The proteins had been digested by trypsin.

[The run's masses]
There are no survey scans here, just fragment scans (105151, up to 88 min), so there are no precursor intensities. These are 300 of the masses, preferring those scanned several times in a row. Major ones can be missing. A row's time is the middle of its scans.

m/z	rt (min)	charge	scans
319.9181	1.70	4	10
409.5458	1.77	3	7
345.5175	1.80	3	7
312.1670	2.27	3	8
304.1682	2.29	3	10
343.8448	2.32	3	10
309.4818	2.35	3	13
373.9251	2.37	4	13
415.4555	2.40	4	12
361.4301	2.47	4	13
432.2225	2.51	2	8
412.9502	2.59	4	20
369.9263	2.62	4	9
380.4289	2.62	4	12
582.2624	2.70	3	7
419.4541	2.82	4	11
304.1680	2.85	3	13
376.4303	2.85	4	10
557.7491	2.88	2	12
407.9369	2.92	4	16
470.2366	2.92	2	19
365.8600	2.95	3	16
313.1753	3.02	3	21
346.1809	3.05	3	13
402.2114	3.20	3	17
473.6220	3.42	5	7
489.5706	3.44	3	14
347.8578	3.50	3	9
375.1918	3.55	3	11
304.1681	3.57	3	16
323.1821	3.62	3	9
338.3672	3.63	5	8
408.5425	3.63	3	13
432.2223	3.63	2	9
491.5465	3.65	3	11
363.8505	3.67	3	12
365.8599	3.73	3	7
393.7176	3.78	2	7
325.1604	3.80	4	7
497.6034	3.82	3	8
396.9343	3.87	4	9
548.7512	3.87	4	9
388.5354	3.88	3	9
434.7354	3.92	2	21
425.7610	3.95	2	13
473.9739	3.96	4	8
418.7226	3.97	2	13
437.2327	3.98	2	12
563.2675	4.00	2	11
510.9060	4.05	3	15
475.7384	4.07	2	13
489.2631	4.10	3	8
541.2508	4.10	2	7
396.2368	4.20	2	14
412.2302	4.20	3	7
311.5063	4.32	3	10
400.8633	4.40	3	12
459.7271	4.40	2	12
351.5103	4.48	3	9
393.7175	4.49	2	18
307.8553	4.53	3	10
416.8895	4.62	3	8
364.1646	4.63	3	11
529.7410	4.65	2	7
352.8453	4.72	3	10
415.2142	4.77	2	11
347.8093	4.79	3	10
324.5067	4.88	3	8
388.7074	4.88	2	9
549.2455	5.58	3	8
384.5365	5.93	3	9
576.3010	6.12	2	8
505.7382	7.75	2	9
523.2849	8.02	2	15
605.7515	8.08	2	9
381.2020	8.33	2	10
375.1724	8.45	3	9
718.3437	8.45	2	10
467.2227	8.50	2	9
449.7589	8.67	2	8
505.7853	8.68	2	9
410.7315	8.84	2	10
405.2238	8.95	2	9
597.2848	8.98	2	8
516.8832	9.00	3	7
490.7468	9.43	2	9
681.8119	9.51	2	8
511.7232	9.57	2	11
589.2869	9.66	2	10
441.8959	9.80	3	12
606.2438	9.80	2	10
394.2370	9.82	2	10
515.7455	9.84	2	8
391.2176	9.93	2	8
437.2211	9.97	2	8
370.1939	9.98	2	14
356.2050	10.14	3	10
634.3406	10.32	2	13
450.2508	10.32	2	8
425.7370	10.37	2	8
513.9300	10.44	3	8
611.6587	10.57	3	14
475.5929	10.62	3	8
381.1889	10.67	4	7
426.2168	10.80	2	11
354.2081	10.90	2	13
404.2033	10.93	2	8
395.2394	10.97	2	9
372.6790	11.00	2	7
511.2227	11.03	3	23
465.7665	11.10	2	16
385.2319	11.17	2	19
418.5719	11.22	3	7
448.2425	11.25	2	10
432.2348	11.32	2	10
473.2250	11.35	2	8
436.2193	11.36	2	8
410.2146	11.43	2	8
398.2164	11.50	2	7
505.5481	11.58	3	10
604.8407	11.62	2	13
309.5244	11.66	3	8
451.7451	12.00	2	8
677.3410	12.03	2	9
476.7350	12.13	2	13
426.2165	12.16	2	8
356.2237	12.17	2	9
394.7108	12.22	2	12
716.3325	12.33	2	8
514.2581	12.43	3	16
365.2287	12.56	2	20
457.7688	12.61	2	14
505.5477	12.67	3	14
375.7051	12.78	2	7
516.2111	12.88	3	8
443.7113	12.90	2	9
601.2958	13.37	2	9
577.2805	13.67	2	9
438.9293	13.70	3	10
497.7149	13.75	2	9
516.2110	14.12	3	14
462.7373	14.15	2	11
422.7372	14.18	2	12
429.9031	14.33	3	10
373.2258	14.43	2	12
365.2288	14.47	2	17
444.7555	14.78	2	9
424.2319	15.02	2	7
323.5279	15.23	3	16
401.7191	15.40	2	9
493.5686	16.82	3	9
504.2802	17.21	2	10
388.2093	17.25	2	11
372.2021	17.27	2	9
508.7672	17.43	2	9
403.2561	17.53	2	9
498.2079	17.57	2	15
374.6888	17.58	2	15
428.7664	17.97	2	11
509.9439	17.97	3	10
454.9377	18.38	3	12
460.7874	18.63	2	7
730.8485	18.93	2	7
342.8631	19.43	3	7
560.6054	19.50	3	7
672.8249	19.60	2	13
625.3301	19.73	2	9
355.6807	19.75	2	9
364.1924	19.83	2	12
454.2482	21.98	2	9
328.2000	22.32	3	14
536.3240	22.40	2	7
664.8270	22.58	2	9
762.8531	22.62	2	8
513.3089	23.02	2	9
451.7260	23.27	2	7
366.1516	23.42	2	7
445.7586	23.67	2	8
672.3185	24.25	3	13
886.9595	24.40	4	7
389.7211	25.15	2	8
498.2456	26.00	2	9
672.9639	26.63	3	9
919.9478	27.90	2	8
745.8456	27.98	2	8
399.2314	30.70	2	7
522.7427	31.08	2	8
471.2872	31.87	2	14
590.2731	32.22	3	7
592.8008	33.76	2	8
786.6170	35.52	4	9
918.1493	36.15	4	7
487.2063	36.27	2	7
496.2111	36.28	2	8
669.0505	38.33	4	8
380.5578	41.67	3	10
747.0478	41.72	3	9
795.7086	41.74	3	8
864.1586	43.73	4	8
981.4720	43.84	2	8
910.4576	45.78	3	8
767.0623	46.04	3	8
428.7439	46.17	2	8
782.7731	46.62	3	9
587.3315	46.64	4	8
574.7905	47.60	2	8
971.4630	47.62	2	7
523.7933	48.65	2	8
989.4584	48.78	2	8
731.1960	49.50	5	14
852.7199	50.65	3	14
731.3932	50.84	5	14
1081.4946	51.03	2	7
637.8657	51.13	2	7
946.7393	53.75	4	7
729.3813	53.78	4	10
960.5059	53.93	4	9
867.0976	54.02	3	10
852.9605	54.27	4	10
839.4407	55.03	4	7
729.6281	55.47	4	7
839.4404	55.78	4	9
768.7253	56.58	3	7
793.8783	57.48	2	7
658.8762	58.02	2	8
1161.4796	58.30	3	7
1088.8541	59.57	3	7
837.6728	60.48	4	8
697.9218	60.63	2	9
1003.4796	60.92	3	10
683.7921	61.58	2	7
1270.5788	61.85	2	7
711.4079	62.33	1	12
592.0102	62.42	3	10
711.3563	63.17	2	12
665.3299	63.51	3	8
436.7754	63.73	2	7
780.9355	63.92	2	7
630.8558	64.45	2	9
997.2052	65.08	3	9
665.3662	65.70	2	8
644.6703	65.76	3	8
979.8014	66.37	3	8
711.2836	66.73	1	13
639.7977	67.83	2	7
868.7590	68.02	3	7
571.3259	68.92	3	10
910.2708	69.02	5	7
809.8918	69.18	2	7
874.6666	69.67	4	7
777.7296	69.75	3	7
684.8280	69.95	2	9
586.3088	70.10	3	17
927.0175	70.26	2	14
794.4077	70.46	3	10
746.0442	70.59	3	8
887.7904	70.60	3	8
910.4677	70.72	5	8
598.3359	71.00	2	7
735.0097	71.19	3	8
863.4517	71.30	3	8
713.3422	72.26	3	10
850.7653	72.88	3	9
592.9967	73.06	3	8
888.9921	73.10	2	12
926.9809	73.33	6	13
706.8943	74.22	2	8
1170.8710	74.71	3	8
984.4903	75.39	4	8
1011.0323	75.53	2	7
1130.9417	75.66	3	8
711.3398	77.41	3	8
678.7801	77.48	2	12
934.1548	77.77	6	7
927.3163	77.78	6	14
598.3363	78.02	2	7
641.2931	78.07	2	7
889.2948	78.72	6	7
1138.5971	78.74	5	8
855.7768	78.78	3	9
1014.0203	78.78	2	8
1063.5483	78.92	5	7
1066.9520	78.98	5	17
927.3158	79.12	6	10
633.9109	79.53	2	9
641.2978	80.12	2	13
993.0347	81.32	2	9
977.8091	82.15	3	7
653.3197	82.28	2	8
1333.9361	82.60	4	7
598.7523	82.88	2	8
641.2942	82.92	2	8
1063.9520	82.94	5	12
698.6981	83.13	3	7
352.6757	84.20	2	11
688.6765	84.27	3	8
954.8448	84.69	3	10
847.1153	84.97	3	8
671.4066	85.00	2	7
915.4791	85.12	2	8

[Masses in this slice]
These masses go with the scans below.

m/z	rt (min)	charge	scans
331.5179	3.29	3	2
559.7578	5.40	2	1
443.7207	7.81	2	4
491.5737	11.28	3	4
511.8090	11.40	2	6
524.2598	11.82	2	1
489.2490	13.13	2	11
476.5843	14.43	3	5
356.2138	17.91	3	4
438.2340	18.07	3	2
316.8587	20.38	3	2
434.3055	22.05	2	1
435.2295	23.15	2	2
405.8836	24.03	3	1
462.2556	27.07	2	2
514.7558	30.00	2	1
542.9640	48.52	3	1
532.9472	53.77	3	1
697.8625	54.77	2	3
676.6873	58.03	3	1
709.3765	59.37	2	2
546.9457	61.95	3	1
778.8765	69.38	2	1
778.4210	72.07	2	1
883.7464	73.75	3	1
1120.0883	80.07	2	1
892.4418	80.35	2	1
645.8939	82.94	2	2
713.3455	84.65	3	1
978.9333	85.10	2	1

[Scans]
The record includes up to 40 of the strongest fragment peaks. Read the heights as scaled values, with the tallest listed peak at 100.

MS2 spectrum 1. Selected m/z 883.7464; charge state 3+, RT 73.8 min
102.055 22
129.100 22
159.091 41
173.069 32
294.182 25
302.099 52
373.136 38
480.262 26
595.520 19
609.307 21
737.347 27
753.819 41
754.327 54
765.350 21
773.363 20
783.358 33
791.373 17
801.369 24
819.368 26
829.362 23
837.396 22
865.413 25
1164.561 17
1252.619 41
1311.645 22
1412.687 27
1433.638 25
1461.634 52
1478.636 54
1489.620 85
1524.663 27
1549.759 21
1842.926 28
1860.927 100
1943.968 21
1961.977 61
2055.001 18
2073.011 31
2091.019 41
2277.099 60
Proposed sequence: N[Deamidated]GEAWETPLTHTFNAEQIEWFK
Reliability: strong
Assignments: 102.055: Imm-E; 159.091: Imm-W; 294.182: y2; 302.099: b3; 373.136: b4; 480.262: y3; 609.307: y4; 1164.561: y9; 1311.645: y10; 1412.687: y11; 1549.759: y12; 1842.926: y15-H2O; 1860.927: y15; 1943.968: y16-H2O; 1961.977: y16; 2073.011: y17-H2O; 2091.019: y17; 2277.099: y18

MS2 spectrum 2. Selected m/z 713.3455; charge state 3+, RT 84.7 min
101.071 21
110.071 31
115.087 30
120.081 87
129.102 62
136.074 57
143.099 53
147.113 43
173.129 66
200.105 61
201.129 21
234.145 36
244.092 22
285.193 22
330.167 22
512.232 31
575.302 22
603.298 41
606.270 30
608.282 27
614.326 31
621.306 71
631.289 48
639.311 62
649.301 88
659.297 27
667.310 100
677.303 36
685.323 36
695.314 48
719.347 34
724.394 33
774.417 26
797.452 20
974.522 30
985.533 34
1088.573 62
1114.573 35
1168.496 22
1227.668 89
Proposed sequence: DSIQEYIDSSFQVLYDSK via the M+1 peak
Reliability: weak
Assignments: 101.071: Imm-Q; 120.081: Imm-F; 129.102: y1-H2O; 136.074: Imm-Y; 147.113: y1; 234.145: y2; 512.232: y4; 608.282: y5-NH3; 724.394: y6

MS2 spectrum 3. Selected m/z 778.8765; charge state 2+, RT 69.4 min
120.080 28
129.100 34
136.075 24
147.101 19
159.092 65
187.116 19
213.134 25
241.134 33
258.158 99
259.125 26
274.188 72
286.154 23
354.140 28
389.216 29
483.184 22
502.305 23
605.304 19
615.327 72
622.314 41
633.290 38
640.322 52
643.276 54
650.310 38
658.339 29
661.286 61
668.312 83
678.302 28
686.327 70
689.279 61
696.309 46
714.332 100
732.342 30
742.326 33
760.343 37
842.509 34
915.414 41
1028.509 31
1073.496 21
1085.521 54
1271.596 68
Proposed sequence: WVWGLFEEAYEK
Reliability: moderate
Assignments: 120.080: Imm-F; 136.075: Imm-Y; 159.092: Imm-W; 258.158: a2; 259.125: y2-NH3; 286.154: b2; 915.414: y7; 1028.509: y8; 1085.521: y9; 1271.596: y10

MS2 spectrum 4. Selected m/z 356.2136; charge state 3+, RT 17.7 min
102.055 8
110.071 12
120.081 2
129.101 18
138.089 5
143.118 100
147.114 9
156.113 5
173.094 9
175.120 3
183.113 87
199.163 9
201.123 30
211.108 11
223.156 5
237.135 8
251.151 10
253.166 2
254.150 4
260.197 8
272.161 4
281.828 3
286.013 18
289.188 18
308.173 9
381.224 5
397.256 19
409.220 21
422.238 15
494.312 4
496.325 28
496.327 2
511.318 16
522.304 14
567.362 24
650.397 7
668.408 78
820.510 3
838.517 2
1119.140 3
Proposed sequence: EVGITAVHIK
Reliability: very strong
Assignments: 102.055: a1; 110.071: Imm-H; 129.101: y1-H2O; 147.114: y1; 201.123: a2; 211.108: b2-H2O; 254.150: int. GIT-H2O; 260.197: y2; 272.161: int. GIT; 308.173: int. AVH; 397.256: y3; 409.220: int. TAVH; 496.325: y4; 567.362: y5; 650.397: y6-H2O; 668.408: y6; 820.510: y8-H2O; 838.517: y8

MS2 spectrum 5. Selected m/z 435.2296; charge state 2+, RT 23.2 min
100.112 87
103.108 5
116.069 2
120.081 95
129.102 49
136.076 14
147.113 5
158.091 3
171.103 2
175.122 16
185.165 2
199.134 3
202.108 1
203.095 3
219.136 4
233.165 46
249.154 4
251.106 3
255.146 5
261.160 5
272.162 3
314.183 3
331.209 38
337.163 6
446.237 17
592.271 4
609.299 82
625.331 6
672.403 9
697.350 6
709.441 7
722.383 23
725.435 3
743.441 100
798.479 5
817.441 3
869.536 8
Proposed sequence: FLYDGVR
Reliability: very strong
Assignments: 120.081: Imm-F; 136.076: Imm-Y; 158.091: y1-NH3; 233.165: a2; 261.160: b2; 314.183: y3-NH3; 331.209: y3; 446.237: y4; 592.271: y5-NH3; 609.299: y5; 722.383: y6

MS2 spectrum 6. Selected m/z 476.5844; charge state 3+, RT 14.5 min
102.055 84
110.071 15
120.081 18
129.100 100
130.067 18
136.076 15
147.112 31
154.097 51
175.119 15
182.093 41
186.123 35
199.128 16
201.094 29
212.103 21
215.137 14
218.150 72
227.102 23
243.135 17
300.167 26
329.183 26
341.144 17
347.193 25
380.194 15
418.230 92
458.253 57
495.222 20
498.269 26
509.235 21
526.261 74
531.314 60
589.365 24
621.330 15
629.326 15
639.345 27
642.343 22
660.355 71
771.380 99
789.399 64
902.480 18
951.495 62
Proposed sequence: GKNPEIEEIAEAK
Reliability: very strong
Assignments: 102.055: Imm-E; 147.112: y1; 186.123: b2; 212.103: int. NP; 215.137: int. EI-CO; 218.150: y2; 227.102: int. PE; 243.135: int. EI; 300.167: b3; 329.183: y3-H2O; 341.144: int. NPE; 347.193: y3; 380.194: b4-NH3; 418.230: y4; 498.269: a5; 509.235: b5-NH3; 526.261: b5; 531.314: y5; 621.330: b6-H2O; 639.345: b6; 642.343: y6-H2O; 660.355: y6; 771.380: y7-H2O; 789.399: y7; 902.480: y8

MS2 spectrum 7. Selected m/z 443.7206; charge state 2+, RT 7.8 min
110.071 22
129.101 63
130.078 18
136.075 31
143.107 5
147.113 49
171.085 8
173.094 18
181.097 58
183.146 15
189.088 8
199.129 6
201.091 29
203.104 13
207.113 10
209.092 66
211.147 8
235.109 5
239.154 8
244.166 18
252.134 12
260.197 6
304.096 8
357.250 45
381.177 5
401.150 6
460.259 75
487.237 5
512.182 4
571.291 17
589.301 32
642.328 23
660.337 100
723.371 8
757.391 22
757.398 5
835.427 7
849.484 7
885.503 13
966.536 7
Proposed sequence: EPAECPIK
Reliability: very strong
Assignments: 129.101: y1-H2O; 147.113: y1; 209.092: b2-H2O; 260.197: y2; 304.096: int. AEC; 357.250: y3; 401.150: int. PAEC; 460.259: y4; 512.182: b5-H2O; 571.291: y5-H2O; 589.301: y5; 642.328: y6-H2O; 660.337: y6; 757.391: y7

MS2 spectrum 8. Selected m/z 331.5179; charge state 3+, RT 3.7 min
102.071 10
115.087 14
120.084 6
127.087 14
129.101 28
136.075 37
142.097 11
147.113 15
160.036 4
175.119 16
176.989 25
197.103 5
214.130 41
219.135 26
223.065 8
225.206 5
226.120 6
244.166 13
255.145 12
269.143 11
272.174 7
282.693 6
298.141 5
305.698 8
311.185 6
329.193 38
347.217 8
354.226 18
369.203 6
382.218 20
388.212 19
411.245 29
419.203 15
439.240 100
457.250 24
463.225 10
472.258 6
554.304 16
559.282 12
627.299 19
Proposed sequence: RGPAGPQGPR
Reliability: very strong
Assignments: 175.119: y1; 197.103: b2-NH3; 214.130: b2; 226.120: int. PQ; 255.145: y2-NH3; 269.143: y5-NH3(2+); 272.174: y2; 311.185: b3; 329.193: y3; 354.226: a4; 382.218: b4; 411.245: a5; 439.240: b5; 457.250: y4; 554.304: y5

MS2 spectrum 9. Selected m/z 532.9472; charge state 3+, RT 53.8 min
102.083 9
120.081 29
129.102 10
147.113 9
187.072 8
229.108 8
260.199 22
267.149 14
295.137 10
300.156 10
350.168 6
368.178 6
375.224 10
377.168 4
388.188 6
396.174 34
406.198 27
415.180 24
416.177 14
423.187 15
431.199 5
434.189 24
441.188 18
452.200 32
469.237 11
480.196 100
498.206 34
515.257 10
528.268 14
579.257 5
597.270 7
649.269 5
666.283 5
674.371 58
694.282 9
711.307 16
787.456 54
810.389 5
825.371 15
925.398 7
Proposed sequence: FFSTNNVIGEIDIK
Reliability: very strong
Assignments: 120.081: Imm-F; 129.102: y1-H2O; 147.113: y1; 260.199: y2; 267.149: a2; 300.156: int. IGE; 375.224: y3; 415.180: int. GEID; 579.257: b5-H2O; 597.270: b5; 674.371: y6; 694.282: b6-NH3; 711.307: b6; 787.456: y7; 810.389: b7

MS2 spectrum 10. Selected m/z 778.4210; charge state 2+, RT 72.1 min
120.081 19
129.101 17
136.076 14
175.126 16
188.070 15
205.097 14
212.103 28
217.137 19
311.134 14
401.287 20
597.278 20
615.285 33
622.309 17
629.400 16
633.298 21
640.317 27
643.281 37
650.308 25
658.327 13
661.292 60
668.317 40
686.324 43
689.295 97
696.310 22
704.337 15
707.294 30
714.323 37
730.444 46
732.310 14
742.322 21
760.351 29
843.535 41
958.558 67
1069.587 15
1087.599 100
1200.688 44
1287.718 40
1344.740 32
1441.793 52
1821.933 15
Proposed sequence: NPGSLEDLTLDILR
Reliability: very strong
Assignments: 212.103: b2; 401.287: y3; 629.400: y5; 730.444: y6; 843.535: y7; 958.558: y8; 1069.587: y9-H2O; 1087.599: y9; 1200.688: y10; 1287.718: y11; 1344.740: y12; 1441.793: y13

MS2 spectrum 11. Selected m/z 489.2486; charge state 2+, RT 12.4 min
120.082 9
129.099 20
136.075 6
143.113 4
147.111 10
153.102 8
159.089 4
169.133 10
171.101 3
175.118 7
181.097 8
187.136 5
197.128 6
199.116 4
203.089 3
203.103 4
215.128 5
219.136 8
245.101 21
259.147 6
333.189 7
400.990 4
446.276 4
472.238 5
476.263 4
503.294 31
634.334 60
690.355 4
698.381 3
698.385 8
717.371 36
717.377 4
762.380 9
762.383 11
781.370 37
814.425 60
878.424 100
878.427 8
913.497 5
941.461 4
Proposed sequence: VPM[Oxidation]MGITGR
Reliability: very strong
Assignments: 169.133: a2; 175.118: y1; 197.128: b2; 215.128: y4-NH3(2+); 333.189: y3; 446.276: y4; 503.294: y5; 634.334: y6; 717.371: y7-CH4SO; 781.370: y7; 814.425: y8-CH4SO; 878.424: y8

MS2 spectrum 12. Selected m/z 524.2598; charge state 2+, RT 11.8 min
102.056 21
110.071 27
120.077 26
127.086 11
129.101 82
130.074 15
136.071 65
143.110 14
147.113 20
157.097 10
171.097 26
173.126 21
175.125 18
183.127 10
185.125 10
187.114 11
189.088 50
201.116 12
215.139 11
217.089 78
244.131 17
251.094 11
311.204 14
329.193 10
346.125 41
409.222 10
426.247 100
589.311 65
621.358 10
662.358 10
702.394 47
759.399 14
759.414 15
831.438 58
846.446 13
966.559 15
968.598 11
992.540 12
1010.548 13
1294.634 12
Proposed sequence: SEELYPGRP
Reliability: very strong
Assignments: 102.056: Imm-E; 189.088: a2; 329.193: y3; 346.125: b3; 409.222: y4-NH3; 426.247: y4; 589.311: y5; 702.394: y6; 831.438: y7

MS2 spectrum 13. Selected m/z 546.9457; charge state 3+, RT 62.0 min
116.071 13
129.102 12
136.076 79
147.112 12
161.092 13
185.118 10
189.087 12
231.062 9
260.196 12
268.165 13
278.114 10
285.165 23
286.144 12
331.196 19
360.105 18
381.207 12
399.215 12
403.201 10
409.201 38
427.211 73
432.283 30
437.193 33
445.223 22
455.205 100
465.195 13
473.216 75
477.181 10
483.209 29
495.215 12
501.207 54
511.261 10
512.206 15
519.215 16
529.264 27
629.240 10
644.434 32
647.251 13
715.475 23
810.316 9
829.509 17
Proposed sequence: STDDEVYNAVITALK
Reliability: very strong
Assignments: 129.102: y1-H2O; 136.076: Imm-Y; 147.112: y1; 161.092: a2; 189.087: b2; 260.196: y2; 360.105: int. DDE; 432.283: y4; 629.240: b6-H2O; 644.434: y6; 647.251: b6; 715.475: y7; 810.316: b7; 829.509: y8

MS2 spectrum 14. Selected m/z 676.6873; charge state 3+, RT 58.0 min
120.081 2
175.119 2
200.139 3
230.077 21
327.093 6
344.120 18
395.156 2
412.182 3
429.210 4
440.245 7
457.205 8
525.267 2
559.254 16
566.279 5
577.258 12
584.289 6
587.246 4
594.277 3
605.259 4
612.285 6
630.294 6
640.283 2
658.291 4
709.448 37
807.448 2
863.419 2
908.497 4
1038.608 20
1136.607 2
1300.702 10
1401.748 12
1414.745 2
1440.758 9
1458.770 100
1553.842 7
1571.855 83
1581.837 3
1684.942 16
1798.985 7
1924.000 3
Proposed sequence: DNNLLGTFDLTDIRPAPR
Reliability: very strong
Assignments: 120.081: Imm-F; 175.119: y1; 230.077: b2; 327.093: b3-NH3; 344.120: b3; 429.210: a4; 457.205: b4; 709.448: y6; 807.448: y7-NH3; 908.497: y8-NH3; 1038.608: y9; 1136.607: y10-NH3; 1300.702: y11; 1401.748: y12; 1440.758: y13-H2O; 1458.770: y13; 1553.842: y14-H2O; 1571.855: y14; 1684.942: y15; 1798.985: y16

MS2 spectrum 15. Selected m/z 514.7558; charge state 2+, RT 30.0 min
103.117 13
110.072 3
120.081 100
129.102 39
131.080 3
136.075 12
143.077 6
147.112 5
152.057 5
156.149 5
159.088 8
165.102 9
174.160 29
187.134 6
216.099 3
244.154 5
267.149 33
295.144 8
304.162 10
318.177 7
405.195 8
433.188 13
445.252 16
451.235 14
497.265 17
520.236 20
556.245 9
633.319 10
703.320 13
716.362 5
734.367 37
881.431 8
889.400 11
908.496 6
Proposed sequence: FFTLSN[Deamidated]GNK
Reliability: strong
Assignments: 120.081: Imm-F; 129.102: y1-H2O; 147.112: y1; 267.149: a2; 295.144: b2; 318.177: y3; 520.236: y5; 633.319: y6; 716.362: y7-H2O; 734.367: y7; 881.431: y8

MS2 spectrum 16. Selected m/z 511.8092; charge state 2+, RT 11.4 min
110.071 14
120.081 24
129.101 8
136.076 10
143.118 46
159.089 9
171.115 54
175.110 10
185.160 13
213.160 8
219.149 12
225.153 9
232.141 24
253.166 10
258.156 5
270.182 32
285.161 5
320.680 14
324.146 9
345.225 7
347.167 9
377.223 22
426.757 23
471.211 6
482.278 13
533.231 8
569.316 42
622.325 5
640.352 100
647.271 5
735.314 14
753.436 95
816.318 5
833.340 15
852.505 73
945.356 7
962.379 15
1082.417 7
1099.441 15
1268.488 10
Proposed sequence: AVVLASHLGR
Reliability: very strong
Assignments: 110.071: Imm-H; 143.118: a2; 171.115: b2; 213.160: int. VL; 232.141: y2; 270.182: b3; 285.161: y5(2+); 320.680: y6(2+); 345.225: y3; 377.223: y7(2+); 426.757: y8(2+); 569.316: y5; 640.352: y6; 753.436: y7; 852.505: y8

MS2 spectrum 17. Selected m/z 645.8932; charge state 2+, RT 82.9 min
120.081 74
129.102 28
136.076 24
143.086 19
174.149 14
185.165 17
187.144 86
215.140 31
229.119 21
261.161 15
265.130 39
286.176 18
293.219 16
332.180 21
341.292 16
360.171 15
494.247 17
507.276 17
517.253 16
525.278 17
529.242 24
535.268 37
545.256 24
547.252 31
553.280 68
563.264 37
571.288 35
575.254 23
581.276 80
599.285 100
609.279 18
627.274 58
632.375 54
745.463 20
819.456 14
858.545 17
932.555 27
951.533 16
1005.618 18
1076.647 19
Proposed sequence: TLAFLLPIFQK
Reliability: very strong
Assignments: 120.081: Imm-F; 129.102: y1-H2O; 187.144: a2; 215.140: b2; 286.176: b3; 632.375: y5; 745.463: y6; 858.545: y7; 1005.618: y8; 1076.647: y9

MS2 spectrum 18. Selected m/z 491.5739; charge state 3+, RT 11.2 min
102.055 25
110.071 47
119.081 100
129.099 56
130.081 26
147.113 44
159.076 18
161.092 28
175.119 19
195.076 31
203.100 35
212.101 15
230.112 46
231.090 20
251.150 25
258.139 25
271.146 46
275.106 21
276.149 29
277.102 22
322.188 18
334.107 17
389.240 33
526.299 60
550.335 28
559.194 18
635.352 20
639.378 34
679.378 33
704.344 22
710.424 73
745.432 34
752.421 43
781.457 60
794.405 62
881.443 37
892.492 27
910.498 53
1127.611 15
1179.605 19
Proposed sequence: TQDAM[Oxidation]EAALHLEK
Reliability: very strong
Assignments: 102.055: Imm-E; 110.071: Imm-H; 147.113: y1; 212.101: b2-H2O; 230.112: b2; 322.188: int. ALH; 334.107: int. DAM[Oxidation]; 389.240: y3; 526.299: y4; 639.378: y5; 710.424: y6; 781.457: y7; 892.492: y8-H2O; 910.498: y8; 1179.605: y11-CH4SO

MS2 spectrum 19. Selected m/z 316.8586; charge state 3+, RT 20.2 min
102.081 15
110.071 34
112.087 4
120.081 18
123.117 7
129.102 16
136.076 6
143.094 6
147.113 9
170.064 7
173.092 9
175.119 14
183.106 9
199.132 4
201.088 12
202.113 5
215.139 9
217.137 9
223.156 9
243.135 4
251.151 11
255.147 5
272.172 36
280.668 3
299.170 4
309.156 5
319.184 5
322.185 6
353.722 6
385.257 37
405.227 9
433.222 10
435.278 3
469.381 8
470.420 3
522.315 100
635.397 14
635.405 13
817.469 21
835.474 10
Proposed sequence: IEALHLPR
Reliability: very strong
Assignments: 110.071: Imm-H; 112.087: Imm-R-NH3; 173.092: int. EA-CO; 175.119: y1; 201.088: int. EA; 215.139: a2; 223.156: int. LH-CO; 243.135: b2; 251.151: int. LH; 255.147: y2-NH3; 272.172: y2; 322.185: int. ALH; 353.722: y6(2+); 385.257: y3; 522.315: y4; 635.397: y5; 817.469: y7-H2O; 835.474: y7

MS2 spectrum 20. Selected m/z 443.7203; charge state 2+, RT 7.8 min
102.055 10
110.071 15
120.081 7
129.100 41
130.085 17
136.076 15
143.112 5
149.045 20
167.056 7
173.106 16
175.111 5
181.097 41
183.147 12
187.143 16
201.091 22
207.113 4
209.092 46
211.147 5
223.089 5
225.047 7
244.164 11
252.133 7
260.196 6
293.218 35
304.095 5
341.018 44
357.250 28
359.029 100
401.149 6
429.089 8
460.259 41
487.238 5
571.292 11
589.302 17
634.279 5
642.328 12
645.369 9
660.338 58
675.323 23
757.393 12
The same precursor as scan 7 and at about the same time. Recurring here: scan 7's y2, y3, y4, y5, y6 and y7.
Proposed sequence: EPAECPIK
Reliability: very strong
Assignments: 102.055: a1; 130.085: y1-NH3; 209.092: b2-H2O; 260.196: y2; 304.095: int. AEC; 357.250: y3; 401.149: int. PAEC; 460.259: y4; 571.292: y5-H2O; 589.302: y5; 642.328: y6-H2O; 660.338: y6; 757.393: y7

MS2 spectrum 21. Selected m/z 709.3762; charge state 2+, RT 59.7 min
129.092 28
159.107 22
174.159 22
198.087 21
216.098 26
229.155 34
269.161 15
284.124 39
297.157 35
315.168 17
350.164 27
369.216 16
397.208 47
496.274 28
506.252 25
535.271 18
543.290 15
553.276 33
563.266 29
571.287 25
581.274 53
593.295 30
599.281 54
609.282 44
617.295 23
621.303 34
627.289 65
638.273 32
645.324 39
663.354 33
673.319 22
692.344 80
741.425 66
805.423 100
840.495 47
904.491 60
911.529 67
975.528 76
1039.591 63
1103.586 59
Proposed sequence: GASVQAVLAELM[Oxidation]GR
Reliability: very strong
Assignments: 198.087: b3-H2O; 216.098: b3; 297.157: b4-H2O; 315.168: b4; 543.290: y10-H2O(2+); 621.303: y5; 692.344: y6; 741.425: y7-CH4SO; 805.423: y7; 840.495: y8-CH4SO; 904.491: y8; 911.529: y9-CH4SO; 975.528: y9; 1039.591: y10-CH4SO; 1103.586: y10

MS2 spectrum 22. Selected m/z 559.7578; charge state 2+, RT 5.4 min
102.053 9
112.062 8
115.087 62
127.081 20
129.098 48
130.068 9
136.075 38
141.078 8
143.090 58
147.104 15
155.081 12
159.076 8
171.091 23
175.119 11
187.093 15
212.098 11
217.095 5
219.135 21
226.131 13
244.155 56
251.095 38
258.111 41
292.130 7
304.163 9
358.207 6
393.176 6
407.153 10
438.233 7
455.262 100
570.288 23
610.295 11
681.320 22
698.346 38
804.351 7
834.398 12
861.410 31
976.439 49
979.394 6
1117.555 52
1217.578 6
Proposed sequence: AADYQDPNPK
Reliability: very strong
Assignments: 115.087: a2; 136.075: Imm-Y; 258.111: b3; 292.130: int. YQ; 358.207: y3; 407.153: int. DYQ; 438.233: y4-NH3; 455.262: y4; 570.288: y5; 681.320: y6-NH3; 698.346: y6; 861.410: y7; 976.439: y8

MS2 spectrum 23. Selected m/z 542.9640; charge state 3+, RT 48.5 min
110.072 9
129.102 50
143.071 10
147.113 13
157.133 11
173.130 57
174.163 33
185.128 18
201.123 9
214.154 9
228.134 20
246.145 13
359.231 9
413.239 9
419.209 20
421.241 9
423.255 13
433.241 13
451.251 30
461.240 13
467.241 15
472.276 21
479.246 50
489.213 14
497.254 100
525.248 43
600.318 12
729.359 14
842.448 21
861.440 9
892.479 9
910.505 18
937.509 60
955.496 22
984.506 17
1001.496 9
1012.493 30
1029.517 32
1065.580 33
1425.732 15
Proposed sequence: SIIGAHSVAELCANLK via the M+1 peak
Reliability: very weak
Assignments: 110.072: Imm-H; 129.102: y1-H2O; 147.113: y1; 173.130: a2; 201.123: b2; 861.440: y8; 1425.732: y14

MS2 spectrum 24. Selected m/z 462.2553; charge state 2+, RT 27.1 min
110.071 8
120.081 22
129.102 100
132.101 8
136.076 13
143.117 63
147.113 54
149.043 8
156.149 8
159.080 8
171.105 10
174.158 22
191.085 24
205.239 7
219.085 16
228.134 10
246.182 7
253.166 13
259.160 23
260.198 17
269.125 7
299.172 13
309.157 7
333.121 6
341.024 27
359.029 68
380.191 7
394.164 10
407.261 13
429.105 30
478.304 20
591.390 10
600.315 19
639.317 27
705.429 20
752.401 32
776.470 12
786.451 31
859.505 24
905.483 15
Proposed sequence: M[Oxidation]ANIAFIK
Reliability: very strong
Assignments: 120.081: Imm-F; 129.102: y1-H2O; 147.113: y1; 191.085: a2; 260.198: y2; 269.125: b3-CH4SO; 299.172: int. ANI; 333.121: b3; 478.304: y4; 591.390: y5; 600.315: b6-CH4SO; 705.429: y6; 776.470: y7

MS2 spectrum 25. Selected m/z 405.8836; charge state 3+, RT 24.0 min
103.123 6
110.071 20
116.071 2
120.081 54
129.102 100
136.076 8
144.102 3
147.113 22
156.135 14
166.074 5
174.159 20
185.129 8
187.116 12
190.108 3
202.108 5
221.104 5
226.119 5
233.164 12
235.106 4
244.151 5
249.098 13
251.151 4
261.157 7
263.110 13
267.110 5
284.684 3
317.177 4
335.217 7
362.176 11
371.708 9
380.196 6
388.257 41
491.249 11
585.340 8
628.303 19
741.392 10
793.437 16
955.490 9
Proposed sequence: LFDVIHTENK
Reliability: very strong
Assignments: 110.071: Imm-H; 120.081: Imm-F; 129.102: y1-H2O; 147.113: y1; 233.164: a2; 261.157: b2; 491.249: y4; 628.303: y5; 741.392: y6; 955.490: b8

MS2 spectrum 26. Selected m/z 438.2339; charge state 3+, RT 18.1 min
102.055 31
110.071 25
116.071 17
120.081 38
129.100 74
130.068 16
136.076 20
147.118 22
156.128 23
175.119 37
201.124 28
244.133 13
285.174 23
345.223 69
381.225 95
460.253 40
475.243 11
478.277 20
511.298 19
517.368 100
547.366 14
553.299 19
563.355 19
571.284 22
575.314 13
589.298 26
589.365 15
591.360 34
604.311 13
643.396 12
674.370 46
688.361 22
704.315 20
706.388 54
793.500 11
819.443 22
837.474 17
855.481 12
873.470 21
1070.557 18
Proposed sequence: EIRPLDEDGLR
Reliability: very strong
Assignments: 102.055: a1; 175.119: y1; 345.223: y3; 381.225: b3-H2O; 460.253: y4; 478.277: b4-H2O; 571.284: y5-H2O; 589.298: y5; 591.360: b5-H2O; 704.315: y6; 706.388: b6-H2O; 1070.557: y9

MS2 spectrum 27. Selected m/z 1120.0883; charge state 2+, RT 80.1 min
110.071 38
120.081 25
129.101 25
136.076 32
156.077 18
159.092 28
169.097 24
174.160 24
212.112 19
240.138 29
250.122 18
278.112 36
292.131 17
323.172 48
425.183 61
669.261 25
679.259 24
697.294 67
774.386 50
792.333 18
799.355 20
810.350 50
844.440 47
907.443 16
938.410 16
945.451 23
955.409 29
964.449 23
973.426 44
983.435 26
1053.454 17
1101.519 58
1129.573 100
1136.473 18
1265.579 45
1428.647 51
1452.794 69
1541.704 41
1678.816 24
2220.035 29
Proposed sequence: NYFLFTPLLPSTPVGTVDEK via the M+1 peak
Reliability: strong
Assignments: 120.081: Imm-F; 129.101: y1-H2O; 136.076: Imm-Y; 278.112: b2; 425.183: b3; 844.440: y8; 1129.573: y11; 1452.794: y14

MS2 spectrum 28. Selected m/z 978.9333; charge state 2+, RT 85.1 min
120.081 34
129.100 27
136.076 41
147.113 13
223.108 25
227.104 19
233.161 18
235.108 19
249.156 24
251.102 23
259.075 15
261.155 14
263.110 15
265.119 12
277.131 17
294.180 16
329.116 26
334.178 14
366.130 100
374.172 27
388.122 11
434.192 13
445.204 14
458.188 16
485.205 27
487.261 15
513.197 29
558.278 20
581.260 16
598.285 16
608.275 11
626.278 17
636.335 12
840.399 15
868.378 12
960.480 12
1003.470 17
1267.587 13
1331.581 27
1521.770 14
Proposed sequence: SYDFLPEFLASTQEM[Oxidation]Y
Reliability: moderate
Assignments: 120.081: Imm-F; 136.076: Imm-Y; 223.108: a2; 227.104: int. PE; 251.102: b2; 265.119: y2-CH4SO; 329.116: y2; 366.130: b3; 374.172: int. PEF; 485.205: a4; 513.197: b4; 598.285: a5; 608.275: b5-H2O; 626.278: b5; 1267.587: y11-CH4SO; 1331.581: y11

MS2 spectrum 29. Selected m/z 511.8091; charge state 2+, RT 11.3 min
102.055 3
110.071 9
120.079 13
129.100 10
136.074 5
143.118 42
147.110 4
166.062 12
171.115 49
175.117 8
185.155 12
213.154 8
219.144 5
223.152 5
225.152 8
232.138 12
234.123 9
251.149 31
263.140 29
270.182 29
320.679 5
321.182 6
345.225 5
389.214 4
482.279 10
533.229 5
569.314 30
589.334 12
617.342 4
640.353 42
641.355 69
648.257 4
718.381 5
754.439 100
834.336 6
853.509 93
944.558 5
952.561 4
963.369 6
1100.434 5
The same precursor as scan 16 and at about the same time. The peaks in common include that scan's b2, b3, y2, y3, y5, y6 and y6(2+).
Proposed sequence: AVVLASHLGR
Reliability: very strong
Assignments: 110.071: Imm-H; 143.118: a2; 171.115: b2; 175.117: y1; 232.138: y2; 270.182: b3; 320.679: y6(2+); 345.225: y3; 482.279: y4; 569.314: y5; 640.353: y6

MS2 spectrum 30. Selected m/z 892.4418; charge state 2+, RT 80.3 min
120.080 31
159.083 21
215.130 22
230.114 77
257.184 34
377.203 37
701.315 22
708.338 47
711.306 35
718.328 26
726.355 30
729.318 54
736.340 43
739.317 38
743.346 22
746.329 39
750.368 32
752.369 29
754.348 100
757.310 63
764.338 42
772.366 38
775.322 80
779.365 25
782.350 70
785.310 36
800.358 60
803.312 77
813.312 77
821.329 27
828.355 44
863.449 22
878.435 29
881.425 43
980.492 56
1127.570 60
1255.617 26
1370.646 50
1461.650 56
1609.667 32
Proposed sequence: AAGTLDQFVEDFITEK
Reliability: strong
Assignments: 120.080: Imm-F; 377.203: y3; 881.425: y7; 980.492: y8; 1127.570: y9; 1255.617: y10; 1370.646: y11

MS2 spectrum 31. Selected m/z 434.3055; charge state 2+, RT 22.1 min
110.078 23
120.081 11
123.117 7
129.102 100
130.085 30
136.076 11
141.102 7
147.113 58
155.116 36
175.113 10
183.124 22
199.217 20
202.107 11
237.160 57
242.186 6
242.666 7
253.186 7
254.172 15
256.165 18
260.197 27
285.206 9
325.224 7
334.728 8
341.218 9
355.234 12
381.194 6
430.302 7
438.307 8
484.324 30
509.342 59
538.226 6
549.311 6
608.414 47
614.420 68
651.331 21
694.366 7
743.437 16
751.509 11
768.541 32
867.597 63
Proposed sequence: IPKVAVLK
Reliability: moderate
Assignments: 129.102: y1-H2O; 130.085: y1-NH3; 147.113: y1; 242.186: y2-H2O; 260.197: y2; 325.224: int. PKV; 430.302: y4; 438.307: b4; 509.342: b5; 608.414: b6; 867.597: prec

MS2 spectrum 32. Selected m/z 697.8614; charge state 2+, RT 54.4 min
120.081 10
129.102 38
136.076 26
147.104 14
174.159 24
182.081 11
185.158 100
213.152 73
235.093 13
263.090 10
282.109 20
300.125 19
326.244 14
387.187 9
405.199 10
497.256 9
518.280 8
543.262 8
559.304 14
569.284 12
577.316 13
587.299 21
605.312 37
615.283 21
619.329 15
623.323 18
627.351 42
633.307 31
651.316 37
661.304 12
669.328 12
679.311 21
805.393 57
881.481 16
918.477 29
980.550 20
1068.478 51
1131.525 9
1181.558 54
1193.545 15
Proposed sequence: KM[Oxidation]QAAEISLEEK via the M+2 peak
Reliability: moderate
Assignments: 129.102: y1-H2O; 387.187: y3-H2O; 405.199: y3; 518.280: y4; 587.299: y5-H2O; 605.312: y5; 615.283: b11-NH3(2+); 918.477: y8

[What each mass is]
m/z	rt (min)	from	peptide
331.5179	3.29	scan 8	RGPAGPQGPR
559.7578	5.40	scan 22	AADYQDPNPK
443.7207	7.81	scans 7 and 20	EPAECPIK
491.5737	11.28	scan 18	TQDAM[Oxidation]EAALHLEK
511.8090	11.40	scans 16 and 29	AVVLASHLGR
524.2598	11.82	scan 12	SEELYPGRP
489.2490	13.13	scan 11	VPM[Oxidation]MGITGR
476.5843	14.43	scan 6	GKNPEIEEIAEAK
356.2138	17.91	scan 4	EVGITAVHIK
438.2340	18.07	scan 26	EIRPLDEDGLR
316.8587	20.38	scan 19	IEALHLPR
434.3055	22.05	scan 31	IPKVAVLK (uncertain)
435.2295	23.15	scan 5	FLYDGVR
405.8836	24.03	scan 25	LFDVIHTENK
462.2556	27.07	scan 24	M[Oxidation]ANIAFIK
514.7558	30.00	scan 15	FFTLSN[Deamidated]GNK
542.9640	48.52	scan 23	SIIGAHSVAELCANLK via the M+1 peak (only a guess)
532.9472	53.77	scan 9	FFSTNNVIGEIDIK
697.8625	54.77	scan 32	KM[Oxidation]QAAEISLEEK via the M+2 peak (uncertain)
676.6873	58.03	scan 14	DNNLLGTFDLTDIRPAPR
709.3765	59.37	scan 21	GASVQAVLAELM[Oxidation]GR
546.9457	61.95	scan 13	STDDEVYNAVITALK
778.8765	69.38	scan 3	WVWGLFEEAYEK (uncertain)
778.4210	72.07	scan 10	NPGSLEDLTLDILR
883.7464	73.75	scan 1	N[Deamidated]GEAWETPLTHTFNAEQIEWFK
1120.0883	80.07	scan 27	NYFLFTPLLPSTPVGTVDEK via the M+1 peak
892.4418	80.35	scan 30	AAGTLDQFVEDFITEK
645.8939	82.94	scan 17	TLAFLLPIFQK
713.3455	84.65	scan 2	DSIQEYIDSSFQVLYDSK via the M+1 peak (uncertain)
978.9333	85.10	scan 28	SYDFLPEFLASTQEM[Oxidation]Y (uncertain)